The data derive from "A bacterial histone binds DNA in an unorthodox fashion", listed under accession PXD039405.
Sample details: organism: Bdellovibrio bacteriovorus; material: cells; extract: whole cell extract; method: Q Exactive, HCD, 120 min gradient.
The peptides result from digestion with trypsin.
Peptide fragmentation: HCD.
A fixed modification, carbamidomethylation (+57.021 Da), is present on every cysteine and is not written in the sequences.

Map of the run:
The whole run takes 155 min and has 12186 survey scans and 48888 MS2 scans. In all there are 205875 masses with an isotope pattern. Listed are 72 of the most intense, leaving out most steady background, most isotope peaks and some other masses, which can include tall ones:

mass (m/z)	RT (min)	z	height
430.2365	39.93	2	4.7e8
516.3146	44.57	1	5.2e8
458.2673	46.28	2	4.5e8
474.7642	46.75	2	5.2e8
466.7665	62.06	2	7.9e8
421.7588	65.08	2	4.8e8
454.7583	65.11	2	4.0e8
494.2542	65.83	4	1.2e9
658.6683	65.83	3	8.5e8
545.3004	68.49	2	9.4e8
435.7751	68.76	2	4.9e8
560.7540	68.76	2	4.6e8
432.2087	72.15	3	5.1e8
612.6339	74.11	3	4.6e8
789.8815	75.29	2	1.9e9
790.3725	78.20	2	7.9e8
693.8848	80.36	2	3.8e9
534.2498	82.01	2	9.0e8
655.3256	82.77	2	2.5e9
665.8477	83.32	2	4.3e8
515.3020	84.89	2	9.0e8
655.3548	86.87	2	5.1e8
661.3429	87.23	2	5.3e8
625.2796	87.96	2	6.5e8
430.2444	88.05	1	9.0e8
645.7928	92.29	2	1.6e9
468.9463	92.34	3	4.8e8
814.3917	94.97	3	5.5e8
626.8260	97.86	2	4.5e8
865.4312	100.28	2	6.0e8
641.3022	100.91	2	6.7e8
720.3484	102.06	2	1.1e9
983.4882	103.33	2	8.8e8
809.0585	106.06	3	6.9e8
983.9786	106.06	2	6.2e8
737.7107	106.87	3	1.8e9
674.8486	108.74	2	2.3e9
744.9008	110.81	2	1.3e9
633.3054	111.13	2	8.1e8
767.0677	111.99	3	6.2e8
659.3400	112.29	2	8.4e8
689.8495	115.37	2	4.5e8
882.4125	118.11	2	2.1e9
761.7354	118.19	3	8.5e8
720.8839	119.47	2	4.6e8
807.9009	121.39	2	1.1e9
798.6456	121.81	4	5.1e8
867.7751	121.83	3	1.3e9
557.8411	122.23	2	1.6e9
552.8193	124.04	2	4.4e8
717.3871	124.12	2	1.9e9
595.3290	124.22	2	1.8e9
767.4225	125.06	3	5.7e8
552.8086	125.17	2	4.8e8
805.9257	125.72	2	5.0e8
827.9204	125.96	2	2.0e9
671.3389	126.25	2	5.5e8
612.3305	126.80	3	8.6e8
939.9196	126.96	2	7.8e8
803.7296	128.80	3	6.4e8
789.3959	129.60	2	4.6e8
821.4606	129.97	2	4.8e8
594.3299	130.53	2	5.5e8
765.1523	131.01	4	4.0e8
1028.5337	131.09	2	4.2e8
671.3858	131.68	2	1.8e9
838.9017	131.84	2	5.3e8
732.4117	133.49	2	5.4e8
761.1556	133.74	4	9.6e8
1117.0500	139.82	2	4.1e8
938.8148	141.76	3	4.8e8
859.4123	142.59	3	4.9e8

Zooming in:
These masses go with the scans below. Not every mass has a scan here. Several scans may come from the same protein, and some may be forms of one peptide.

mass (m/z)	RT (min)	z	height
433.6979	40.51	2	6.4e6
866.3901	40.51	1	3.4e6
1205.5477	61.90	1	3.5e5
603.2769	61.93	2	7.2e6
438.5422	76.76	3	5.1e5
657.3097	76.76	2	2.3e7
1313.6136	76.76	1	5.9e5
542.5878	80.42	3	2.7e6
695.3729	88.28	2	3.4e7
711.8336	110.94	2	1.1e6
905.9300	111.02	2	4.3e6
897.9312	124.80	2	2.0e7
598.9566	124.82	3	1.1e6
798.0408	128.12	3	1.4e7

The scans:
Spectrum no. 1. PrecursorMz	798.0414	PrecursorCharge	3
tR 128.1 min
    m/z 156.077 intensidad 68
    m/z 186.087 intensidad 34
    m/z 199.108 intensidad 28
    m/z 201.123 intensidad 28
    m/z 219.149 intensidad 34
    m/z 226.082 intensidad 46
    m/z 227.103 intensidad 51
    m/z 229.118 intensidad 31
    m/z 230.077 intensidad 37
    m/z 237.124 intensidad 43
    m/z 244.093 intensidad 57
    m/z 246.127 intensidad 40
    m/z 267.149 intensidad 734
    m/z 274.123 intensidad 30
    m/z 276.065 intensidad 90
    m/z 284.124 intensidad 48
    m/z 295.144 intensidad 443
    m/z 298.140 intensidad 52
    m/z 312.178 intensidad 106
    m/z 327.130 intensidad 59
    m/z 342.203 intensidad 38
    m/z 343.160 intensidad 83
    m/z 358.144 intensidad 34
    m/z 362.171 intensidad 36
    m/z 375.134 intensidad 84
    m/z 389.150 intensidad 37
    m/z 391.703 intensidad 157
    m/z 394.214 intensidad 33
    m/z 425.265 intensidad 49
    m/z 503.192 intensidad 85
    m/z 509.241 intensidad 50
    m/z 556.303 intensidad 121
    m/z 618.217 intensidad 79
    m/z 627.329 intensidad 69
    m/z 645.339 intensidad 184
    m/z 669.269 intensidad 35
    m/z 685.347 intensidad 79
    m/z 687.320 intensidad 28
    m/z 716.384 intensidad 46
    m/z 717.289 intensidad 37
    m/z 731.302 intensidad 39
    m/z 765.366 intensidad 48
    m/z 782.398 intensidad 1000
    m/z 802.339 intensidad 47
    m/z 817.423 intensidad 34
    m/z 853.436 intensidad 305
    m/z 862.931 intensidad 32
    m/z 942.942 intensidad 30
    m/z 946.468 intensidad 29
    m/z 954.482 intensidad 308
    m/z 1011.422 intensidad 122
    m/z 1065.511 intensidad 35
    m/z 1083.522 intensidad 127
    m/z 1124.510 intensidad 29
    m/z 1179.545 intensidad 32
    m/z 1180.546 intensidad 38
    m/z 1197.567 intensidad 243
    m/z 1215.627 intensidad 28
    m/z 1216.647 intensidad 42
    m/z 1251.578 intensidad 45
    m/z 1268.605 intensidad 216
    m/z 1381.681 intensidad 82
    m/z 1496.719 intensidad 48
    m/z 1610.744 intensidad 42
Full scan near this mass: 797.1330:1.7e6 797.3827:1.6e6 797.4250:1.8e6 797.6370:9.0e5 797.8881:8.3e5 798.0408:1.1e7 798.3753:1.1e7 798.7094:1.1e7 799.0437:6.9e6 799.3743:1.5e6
Peptide call: FFVDCLNDLANETAPEMIRH (near certain)
From: DUF4375 domain-containing protein (Bd1651, Q6MMH9)
Annotation:
156.077  y1
186.087  internal AN
199.108  internal PE-CO
201.123  internal DL-CO
226.082  internal NE-H2O
227.103  internal PE
229.118  internal DL
230.077  internal ND
244.093  internal NE
246.127  internal CL-CO
267.149  a2
274.123  internal CL
276.065  internal DC
295.144  b2
298.140  internal APE
312.178  y2
343.160  internal LND
358.144  internal PEM
362.171  internal FVD
375.134  internal VDC
389.150  internal DCL
391.703  y6++
394.214  b3
425.265  y3
503.192  internal DCLN
509.241  b4
556.303  y4
627.329  internal PEMIR
669.269  b5
685.347  y5
765.366  y6-NH3
782.398  y6
853.436  y7
954.482  y8
1011.422  b8
1065.511  y9-H2O
1083.522  y9
1124.510  b9
1180.546  y10-NH3
1197.567  y10
1251.578  y11-NH3
1268.605  y11
1381.681  y12
1496.719  y13

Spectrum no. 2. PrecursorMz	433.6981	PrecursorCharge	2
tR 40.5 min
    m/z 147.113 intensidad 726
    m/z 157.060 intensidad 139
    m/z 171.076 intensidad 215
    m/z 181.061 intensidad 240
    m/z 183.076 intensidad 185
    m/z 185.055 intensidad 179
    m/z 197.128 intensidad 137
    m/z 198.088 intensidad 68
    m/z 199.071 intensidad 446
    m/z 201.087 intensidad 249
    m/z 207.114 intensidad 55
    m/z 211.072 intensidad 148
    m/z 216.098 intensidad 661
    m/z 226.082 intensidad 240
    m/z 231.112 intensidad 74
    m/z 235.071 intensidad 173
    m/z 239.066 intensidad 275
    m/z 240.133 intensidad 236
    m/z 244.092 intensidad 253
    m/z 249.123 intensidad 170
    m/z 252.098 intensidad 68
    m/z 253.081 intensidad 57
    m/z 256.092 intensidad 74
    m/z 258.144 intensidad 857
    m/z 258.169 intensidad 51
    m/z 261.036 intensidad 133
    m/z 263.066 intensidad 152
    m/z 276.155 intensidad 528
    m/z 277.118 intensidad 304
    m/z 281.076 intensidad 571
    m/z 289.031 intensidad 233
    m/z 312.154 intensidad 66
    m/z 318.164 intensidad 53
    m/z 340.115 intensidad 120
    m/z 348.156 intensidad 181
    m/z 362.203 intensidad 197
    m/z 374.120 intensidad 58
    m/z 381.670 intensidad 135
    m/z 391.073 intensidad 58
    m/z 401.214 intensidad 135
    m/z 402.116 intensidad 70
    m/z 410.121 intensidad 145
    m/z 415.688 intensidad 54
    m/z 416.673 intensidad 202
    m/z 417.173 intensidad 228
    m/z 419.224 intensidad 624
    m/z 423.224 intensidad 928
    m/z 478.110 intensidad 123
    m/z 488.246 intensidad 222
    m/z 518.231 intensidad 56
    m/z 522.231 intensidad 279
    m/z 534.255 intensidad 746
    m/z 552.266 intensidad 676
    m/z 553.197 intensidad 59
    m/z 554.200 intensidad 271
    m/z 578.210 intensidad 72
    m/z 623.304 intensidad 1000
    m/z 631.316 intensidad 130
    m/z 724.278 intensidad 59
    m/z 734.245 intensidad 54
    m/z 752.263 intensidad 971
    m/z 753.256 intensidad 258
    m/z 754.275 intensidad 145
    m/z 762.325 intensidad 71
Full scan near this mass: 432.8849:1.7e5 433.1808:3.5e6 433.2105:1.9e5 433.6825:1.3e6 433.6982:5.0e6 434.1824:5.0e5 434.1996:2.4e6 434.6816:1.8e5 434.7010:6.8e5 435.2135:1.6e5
Peptide call: NEAEFEK (near certain)
From: DUF4375 domain-containing protein (Bd1651, Q6MMH9)
Annotation:
147.113  y1
183.076  internal EA-H2O
201.087  internal EA
216.098  a2
226.082  b2-H2O
244.092  b2
249.123  internal EF-CO
258.144  y2-H2O
276.155  y2
277.118  internal EF
312.154  y5++
348.156  internal AEF
423.224  y3
534.255  y4-H2O
552.266  y4
623.304  y5

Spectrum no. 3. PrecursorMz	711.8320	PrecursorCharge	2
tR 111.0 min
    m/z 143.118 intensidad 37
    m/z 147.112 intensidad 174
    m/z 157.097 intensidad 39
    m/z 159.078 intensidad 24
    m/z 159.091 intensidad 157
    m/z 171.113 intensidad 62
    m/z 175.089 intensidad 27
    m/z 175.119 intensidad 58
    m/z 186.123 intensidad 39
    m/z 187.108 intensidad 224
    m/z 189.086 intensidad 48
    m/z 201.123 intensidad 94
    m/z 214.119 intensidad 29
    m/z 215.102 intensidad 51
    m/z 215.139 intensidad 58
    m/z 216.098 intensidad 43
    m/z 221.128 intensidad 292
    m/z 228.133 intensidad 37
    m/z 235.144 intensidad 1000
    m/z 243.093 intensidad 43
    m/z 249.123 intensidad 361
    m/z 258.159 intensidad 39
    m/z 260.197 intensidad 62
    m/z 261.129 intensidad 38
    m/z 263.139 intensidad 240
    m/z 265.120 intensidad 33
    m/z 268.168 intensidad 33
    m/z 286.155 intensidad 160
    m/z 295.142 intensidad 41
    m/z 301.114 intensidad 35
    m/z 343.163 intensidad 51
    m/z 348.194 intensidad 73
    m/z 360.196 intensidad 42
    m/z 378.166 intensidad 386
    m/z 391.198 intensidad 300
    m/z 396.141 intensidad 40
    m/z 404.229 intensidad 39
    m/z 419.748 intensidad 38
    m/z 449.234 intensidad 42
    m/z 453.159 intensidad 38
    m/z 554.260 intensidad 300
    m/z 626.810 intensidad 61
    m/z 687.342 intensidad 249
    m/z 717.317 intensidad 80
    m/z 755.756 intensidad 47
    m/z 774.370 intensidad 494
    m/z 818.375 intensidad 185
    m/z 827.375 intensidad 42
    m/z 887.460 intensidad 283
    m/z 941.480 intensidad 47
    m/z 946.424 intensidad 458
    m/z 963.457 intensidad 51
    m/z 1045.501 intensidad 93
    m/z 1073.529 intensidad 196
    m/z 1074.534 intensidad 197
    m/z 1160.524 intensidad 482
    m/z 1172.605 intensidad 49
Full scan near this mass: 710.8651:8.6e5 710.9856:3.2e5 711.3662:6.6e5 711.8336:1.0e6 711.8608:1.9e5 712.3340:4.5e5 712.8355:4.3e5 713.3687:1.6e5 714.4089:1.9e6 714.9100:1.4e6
Peptide call: unidentified

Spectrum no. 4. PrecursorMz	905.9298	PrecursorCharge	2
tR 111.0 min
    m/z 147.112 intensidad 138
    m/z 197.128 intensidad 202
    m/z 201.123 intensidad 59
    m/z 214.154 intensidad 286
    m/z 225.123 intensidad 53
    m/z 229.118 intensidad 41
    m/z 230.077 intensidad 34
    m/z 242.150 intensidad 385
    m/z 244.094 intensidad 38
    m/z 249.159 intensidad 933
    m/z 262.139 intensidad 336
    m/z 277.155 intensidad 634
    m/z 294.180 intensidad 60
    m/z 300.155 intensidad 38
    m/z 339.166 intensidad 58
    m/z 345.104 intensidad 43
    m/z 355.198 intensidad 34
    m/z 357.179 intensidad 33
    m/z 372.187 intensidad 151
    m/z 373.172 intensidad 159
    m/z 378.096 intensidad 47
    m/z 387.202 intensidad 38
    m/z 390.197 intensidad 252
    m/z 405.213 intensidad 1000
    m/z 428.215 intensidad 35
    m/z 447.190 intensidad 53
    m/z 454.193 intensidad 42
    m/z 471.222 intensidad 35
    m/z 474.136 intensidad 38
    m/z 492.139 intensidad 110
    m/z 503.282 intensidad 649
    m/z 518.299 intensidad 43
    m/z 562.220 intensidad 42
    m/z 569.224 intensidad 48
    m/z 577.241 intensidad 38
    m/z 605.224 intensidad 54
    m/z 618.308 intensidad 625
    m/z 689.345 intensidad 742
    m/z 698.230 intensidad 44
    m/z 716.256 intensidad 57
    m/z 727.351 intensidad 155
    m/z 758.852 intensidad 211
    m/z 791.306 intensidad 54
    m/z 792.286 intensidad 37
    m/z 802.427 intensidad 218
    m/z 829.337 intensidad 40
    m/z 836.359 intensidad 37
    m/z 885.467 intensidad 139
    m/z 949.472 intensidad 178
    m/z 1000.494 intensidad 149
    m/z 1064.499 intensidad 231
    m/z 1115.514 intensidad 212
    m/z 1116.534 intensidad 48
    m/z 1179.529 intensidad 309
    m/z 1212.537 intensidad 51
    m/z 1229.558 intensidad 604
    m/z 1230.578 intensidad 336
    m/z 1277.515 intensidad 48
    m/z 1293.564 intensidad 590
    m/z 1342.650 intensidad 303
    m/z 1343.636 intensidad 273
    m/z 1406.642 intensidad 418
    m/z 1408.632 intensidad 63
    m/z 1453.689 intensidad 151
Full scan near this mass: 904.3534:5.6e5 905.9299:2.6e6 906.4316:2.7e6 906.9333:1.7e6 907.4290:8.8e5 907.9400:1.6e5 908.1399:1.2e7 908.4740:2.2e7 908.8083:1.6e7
Peptide call: YLQINDDM(ox)IADLQDK (near certain)
From: DUF4375 domain-containing protein (Bd1651, Q6MMH9)
Annotation:
147.112  y1
201.123  internal DL-CO
214.154  internal LQ-CO
229.118  internal DL
230.077  internal ND
242.150  internal LQ
244.094  internal QD
249.159  a2
262.139  y2
277.155  b2
300.155  internal IAD
345.104  internal NDD
357.179  internal DLQ
372.187  y3-H2O
373.172  y3-NH3
378.096  internal DDM(ox)
387.202  b3-H2O
390.197  y3
405.213  b3
428.215  internal ADLQ
447.190  internal DM(ox)IA
471.222  internal QIND
492.139  internal NDDM(ox)
503.282  y4
518.299  b4
618.308  y5
689.345  y6
758.852  y13-H2O++
802.427  y7
885.467  y8-CH4SO
949.472  y8
1000.494  y9-CH4SO
1064.499  y9
1115.514  y10-CH4SO
1179.529  y10
1229.558  y11-CH4SO
1293.564  y11
1342.650  y12-CH4SO
1406.642  y12

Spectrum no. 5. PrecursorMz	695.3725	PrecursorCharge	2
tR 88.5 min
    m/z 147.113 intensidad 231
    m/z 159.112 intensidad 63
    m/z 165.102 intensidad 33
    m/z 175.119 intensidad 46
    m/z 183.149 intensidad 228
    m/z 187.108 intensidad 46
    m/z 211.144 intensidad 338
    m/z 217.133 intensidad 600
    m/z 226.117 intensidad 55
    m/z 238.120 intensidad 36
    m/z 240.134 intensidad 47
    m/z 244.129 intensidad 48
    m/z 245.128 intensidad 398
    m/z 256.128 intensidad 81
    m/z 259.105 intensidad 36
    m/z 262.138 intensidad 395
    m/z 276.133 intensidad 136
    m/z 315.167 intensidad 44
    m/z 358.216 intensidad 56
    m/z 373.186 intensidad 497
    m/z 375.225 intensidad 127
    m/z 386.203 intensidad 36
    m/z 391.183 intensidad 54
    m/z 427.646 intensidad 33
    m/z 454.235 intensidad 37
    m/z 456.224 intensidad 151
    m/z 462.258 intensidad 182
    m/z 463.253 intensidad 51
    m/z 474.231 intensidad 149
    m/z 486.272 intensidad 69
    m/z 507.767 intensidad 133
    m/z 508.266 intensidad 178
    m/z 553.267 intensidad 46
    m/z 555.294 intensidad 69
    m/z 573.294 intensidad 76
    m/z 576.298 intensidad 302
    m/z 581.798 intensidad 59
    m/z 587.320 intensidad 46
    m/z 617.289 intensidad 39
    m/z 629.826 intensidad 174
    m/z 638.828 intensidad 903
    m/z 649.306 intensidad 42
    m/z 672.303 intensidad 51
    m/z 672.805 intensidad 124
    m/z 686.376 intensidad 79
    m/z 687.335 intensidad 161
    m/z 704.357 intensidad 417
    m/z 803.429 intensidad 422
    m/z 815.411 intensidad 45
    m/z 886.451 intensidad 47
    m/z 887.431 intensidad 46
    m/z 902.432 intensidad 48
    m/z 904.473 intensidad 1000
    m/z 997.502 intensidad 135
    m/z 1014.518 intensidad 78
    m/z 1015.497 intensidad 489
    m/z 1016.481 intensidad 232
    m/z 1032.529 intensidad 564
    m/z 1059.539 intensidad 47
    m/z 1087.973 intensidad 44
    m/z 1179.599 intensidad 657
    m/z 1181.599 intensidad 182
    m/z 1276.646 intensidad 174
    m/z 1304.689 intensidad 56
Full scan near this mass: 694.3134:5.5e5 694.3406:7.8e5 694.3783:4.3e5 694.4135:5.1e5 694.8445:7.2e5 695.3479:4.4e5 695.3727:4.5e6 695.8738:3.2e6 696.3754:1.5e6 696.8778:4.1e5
Peptide call: IPFQTVQNSIDK (near certain)
From: DUF4375 domain-containing protein (Bd1651, Q6MMH9)
Annotation:
147.113  y1
183.149  a2
211.144  b2
217.133  internal PF-CO
244.129  y2-H2O
245.128  internal PF
262.138  y2
276.133  internal FQ
315.167  internal NSI
358.216  b3
373.186  internal PFQ
375.225  y3
462.258  y4
474.231  internal PFQT
486.272  b4
507.767  y9-H2O++
576.298  y5
581.798  y10-NH3++
587.320  b5
629.826  y11-H2O++
638.828  y11++
686.376  b6
687.335  y6-NH3
704.357  y6
803.429  y7
886.451  y8-H2O
904.473  y8
997.502  b9-H2O
1014.518  y9-H2O
1015.497  y9-NH3
1032.529  y9
1179.599  y10
1276.646  y11

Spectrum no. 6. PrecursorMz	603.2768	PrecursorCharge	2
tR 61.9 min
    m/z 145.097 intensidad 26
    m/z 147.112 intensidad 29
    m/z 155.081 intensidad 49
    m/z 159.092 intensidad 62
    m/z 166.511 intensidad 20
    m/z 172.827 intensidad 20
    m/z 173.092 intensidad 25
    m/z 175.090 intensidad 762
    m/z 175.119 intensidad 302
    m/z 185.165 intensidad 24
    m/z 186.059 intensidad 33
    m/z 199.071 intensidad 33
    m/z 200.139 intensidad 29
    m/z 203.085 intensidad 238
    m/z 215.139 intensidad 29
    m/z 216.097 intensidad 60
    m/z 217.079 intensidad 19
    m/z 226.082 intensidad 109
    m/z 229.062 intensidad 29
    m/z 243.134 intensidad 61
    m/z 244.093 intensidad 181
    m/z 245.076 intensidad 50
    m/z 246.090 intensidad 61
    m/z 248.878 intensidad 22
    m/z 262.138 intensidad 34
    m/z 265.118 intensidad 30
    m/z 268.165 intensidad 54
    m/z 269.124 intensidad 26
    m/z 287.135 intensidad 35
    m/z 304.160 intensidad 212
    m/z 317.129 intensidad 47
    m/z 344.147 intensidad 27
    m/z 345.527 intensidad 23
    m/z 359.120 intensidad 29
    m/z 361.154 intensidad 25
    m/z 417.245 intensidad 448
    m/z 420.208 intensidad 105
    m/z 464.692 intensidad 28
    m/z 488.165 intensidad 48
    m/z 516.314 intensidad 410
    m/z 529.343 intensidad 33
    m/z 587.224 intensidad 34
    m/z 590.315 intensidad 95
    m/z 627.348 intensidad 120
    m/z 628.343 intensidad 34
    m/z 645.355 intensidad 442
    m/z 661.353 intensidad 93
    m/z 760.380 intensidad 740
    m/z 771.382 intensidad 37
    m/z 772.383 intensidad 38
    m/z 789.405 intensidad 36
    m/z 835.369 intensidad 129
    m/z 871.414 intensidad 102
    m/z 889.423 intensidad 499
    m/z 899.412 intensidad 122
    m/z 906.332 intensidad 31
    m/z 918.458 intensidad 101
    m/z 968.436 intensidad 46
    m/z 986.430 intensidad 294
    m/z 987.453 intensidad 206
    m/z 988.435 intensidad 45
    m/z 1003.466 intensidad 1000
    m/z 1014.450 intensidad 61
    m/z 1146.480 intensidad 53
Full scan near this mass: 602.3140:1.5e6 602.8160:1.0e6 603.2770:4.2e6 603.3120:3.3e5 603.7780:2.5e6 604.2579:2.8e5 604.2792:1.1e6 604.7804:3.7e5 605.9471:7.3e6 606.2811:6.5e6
Peptide call: AMNEDEVIER (near certain)
From: DUF4375 domain-containing protein (Bd1651, Q6MMH9)
Annotation:
175.090  a2
175.119  y1
203.085  b2
215.139  internal IE-CO
216.097  internal NE-CO
226.082  internal NE-H2O
243.134  internal IE
244.093  internal NE
245.076  internal ED
246.090  internal MN
287.135  y2-NH3
304.160  y2
317.129  b3
344.147  internal DEV
359.120  internal NED
417.245  y3
488.165  internal NEDE
516.314  y4
627.348  y5-H2O
645.355  y5
760.380  y6
871.414  y7-H2O
889.423  y7
986.430  y8-NH3
1003.466  y8

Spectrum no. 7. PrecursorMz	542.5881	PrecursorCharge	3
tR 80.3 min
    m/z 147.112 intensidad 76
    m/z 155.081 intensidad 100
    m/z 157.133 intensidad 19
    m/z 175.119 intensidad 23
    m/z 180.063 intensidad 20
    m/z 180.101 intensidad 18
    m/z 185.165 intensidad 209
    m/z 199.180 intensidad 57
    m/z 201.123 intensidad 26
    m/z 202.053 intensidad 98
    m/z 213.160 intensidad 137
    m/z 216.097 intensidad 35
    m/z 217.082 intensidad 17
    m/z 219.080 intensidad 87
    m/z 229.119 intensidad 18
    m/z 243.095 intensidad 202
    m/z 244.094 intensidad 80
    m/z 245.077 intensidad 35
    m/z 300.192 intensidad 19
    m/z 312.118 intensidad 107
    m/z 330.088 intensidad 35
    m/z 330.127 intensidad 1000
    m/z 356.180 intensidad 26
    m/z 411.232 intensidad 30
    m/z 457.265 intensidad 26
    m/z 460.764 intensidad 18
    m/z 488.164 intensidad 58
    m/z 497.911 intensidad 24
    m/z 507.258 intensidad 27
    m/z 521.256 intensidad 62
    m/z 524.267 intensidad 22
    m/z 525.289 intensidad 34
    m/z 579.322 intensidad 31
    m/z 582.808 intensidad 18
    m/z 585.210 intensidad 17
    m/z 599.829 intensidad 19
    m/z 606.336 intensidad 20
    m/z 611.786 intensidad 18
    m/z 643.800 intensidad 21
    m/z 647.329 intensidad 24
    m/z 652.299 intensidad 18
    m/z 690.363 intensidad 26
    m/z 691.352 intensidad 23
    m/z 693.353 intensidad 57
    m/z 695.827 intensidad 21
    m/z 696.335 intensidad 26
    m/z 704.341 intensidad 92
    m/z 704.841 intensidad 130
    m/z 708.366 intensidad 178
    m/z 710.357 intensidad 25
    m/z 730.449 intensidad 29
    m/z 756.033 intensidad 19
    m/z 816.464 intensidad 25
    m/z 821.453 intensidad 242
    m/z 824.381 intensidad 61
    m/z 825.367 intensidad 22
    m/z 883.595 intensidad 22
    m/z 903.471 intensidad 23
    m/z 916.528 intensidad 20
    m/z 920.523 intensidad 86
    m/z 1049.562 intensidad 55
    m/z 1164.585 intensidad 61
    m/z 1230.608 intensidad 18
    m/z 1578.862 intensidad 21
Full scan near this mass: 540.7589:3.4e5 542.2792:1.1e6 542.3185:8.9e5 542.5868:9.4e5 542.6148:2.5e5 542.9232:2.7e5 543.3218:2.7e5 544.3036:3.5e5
Peptide call: AM(ox)NEDEVIERFEK (near certain)
From: DUF4375 domain-containing protein (Bd1651, Q6MMH9)
Annotation:
147.112  y1
155.081  b2-CH4SO
219.080  b2
411.232  y6++
460.764  y7++
488.164  internal NEDE
521.256  precursor-CH4SO+++
525.289  y8++
579.322  y4
582.808  y9++
647.329  y10++
690.363  y5-H2O
691.352  y5-NH3
695.827  y11-NH3++
704.341  y11++
704.841  y11++ 13C
708.366  y5
821.453  y6
920.523  y7
1049.562  y8
1164.585  y9

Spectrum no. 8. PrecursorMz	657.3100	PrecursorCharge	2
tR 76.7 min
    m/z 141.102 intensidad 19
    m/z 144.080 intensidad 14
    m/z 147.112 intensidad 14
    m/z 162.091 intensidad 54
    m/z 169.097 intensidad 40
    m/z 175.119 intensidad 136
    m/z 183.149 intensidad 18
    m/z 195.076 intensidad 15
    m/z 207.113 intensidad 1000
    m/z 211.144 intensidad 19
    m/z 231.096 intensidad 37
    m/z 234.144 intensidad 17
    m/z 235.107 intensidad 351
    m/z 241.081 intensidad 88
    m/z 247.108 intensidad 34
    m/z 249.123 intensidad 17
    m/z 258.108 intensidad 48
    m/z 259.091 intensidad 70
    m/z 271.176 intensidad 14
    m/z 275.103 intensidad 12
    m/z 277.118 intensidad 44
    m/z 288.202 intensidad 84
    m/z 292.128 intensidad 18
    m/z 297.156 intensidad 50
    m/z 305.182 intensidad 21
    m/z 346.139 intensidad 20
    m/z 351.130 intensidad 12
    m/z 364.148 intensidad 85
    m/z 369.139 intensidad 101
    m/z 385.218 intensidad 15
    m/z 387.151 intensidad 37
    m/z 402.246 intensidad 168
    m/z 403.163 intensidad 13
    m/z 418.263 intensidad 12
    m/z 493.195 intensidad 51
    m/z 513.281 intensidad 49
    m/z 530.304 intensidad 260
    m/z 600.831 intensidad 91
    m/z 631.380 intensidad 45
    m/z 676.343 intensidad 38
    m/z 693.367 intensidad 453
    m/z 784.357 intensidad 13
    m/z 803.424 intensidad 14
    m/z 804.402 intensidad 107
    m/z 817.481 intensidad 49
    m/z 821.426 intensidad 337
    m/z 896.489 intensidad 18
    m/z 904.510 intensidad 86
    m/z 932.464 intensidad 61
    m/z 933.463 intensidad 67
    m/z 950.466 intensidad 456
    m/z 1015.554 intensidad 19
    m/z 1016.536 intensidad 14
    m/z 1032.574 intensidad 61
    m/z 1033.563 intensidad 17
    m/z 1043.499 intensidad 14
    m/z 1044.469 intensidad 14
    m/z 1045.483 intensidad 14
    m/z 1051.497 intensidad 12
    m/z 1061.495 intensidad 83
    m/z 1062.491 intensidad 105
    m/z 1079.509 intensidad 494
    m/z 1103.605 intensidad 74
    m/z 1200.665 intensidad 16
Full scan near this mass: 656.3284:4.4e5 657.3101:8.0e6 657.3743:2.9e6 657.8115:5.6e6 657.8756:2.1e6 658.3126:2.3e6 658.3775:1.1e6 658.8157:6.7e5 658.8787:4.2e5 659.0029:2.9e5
Peptide call: SFEEQYQNLR (near certain)
From: DUF4375 domain-containing protein (Bd1651, Q6MMH9)
Annotation:
175.119  y1
207.113  a2
231.096  internal EE-CO
235.107  b2
241.081  internal EE-H2O
249.123  internal FE-CO
258.108  internal EQ
259.091  internal EE
271.176  y2-NH3
277.118  internal FE
288.202  y2
292.128  internal QY
346.139  b3-H2O
364.148  b3
369.139  internal EEQ-H2O
385.218  y3-NH3
387.151  internal EEQ
402.246  y3
493.195  b4
513.281  y4-NH3
530.304  y4
676.343  y5-NH3
693.367  y5
804.402  y6-NH3
821.426  y6
932.464  y7-H2O
933.463  y7-H2O 13C
950.466  y7
1061.495  y8-H2O
1062.491  y8-NH3
1079.509  y8
Another precursor seems to contribute: IPAQSSVVNLASK/2 at m/z 657.37, with y1 147.112, b2 211.144, y2 234.144, y3 305.182, y4 418.263, y6 631.380, y8 817.481, y9 904.510, y10 1032.574, y11 1103.605, y12 1200.665

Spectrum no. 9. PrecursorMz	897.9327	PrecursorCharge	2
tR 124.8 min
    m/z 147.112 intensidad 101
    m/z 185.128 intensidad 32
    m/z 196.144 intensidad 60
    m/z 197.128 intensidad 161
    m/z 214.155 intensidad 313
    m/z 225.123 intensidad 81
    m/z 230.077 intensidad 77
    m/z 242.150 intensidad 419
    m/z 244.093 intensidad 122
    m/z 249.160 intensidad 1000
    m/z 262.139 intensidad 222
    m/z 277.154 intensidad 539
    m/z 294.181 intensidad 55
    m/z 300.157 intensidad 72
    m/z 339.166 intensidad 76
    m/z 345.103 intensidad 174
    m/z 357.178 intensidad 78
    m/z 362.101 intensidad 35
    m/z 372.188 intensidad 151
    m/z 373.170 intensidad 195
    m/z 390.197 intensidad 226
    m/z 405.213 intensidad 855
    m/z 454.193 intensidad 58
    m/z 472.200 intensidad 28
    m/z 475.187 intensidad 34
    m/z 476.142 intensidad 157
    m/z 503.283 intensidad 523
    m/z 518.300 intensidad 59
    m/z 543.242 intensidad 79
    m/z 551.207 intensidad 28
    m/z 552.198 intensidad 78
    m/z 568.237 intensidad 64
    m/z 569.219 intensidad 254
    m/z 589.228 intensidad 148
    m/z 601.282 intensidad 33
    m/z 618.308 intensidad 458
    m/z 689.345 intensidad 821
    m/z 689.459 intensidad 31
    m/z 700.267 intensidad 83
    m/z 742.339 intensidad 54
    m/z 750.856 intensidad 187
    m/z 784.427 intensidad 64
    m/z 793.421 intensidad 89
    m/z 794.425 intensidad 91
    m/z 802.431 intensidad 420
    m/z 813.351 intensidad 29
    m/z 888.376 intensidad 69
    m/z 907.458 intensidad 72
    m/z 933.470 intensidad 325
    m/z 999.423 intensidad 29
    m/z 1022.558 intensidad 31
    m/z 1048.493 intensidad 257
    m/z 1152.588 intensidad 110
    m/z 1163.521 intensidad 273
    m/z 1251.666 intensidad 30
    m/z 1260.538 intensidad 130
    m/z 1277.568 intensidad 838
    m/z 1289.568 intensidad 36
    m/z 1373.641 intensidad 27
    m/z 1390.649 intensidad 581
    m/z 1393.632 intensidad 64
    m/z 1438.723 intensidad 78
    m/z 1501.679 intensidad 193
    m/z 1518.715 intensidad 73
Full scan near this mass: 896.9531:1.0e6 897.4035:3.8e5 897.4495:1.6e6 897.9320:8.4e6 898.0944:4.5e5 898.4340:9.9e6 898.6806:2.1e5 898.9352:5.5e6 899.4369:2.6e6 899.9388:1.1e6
Compared with scan 4, the neutral mass is about 15.99 Da lighter. Recurring here: scan 4's b4, y1, y2, y3, y4, y5, y6 and y7. Shifted by that mass: scan 4's y8 to 933.470, y9 to 1048.493, y10 to 1163.521, y11 to 1277.568, y12 to 1390.649.
Peptide call: YLQINDDMIADLQDK (near certain)
From: DUF4375 domain-containing protein (Bd1651, Q6MMH9)
Annotation:
147.112  y1
185.128  internal IA
214.155  internal LQ-CO
230.077  internal ND
242.150  internal LQ
244.093  internal QD
249.160  a2
262.139  y2
277.154  b2
300.157  internal IAD
345.103  internal NDD
357.178  internal DLQ
362.101  internal DDM
372.188  y3-H2O
373.170  y3-NH3
390.197  y3
405.213  b3
472.200  internal DLQD
475.187  internal DDMI
476.142  internal NDDM
503.283  y4
518.300  b4
601.282  y5-NH3
618.308  y5
689.345  y6
750.856  y13-H2O++
802.431  y7
933.470  y8
1048.493  y9
1163.521  y10
1260.538  y11-NH3
1277.568  y11
1390.649  y12
1501.679  y13-NH3
1518.715  y13

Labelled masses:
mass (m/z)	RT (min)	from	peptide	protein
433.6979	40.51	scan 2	NEAEFEK	DUF4375 domain-containing protein (Q6MMH9)
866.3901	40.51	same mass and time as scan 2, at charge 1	NEAEFEK	DUF4375 domain-containing protein (Q6MMH9)
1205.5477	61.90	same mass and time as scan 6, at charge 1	AMNEDEVIER	DUF4375 domain-containing protein (Q6MMH9)
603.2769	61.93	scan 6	AMNEDEVIER	DUF4375 domain-containing protein (Q6MMH9)
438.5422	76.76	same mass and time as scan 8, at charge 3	SFEEQYQNLR	DUF4375 domain-containing protein (Q6MMH9)
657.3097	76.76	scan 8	SFEEQYQNLR	DUF4375 domain-containing protein (Q6MMH9)
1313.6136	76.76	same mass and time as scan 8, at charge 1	SFEEQYQNLR	DUF4375 domain-containing protein (Q6MMH9)
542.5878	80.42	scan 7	AM(ox)NEDEVIERFEK	DUF4375 domain-containing protein (Q6MMH9)
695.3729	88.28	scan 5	IPFQTVQNSIDK	DUF4375 domain-containing protein (Q6MMH9)
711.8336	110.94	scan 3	unknown	-
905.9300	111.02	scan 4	YLQINDDM(ox)IADLQDK	DUF4375 domain-containing protein (Q6MMH9)
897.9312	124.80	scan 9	YLQINDDMIADLQDK	DUF4375 domain-containing protein (Q6MMH9)
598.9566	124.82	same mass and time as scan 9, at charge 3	YLQINDDMIADLQDK	DUF4375 domain-containing protein (Q6MMH9)
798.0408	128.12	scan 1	FFVDCLNDLANETAPEMIRH	DUF4375 domain-containing protein (Q6MMH9)

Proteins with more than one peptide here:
- Scans 1, 2, 4, 5, 6, 7, 8 and 9: 7 peptides of DUF4375 domain-containing protein (Bd1651, Q6MMH9). These scans cover residues 4-15, 68-112 and 153-172 of its 172 residues.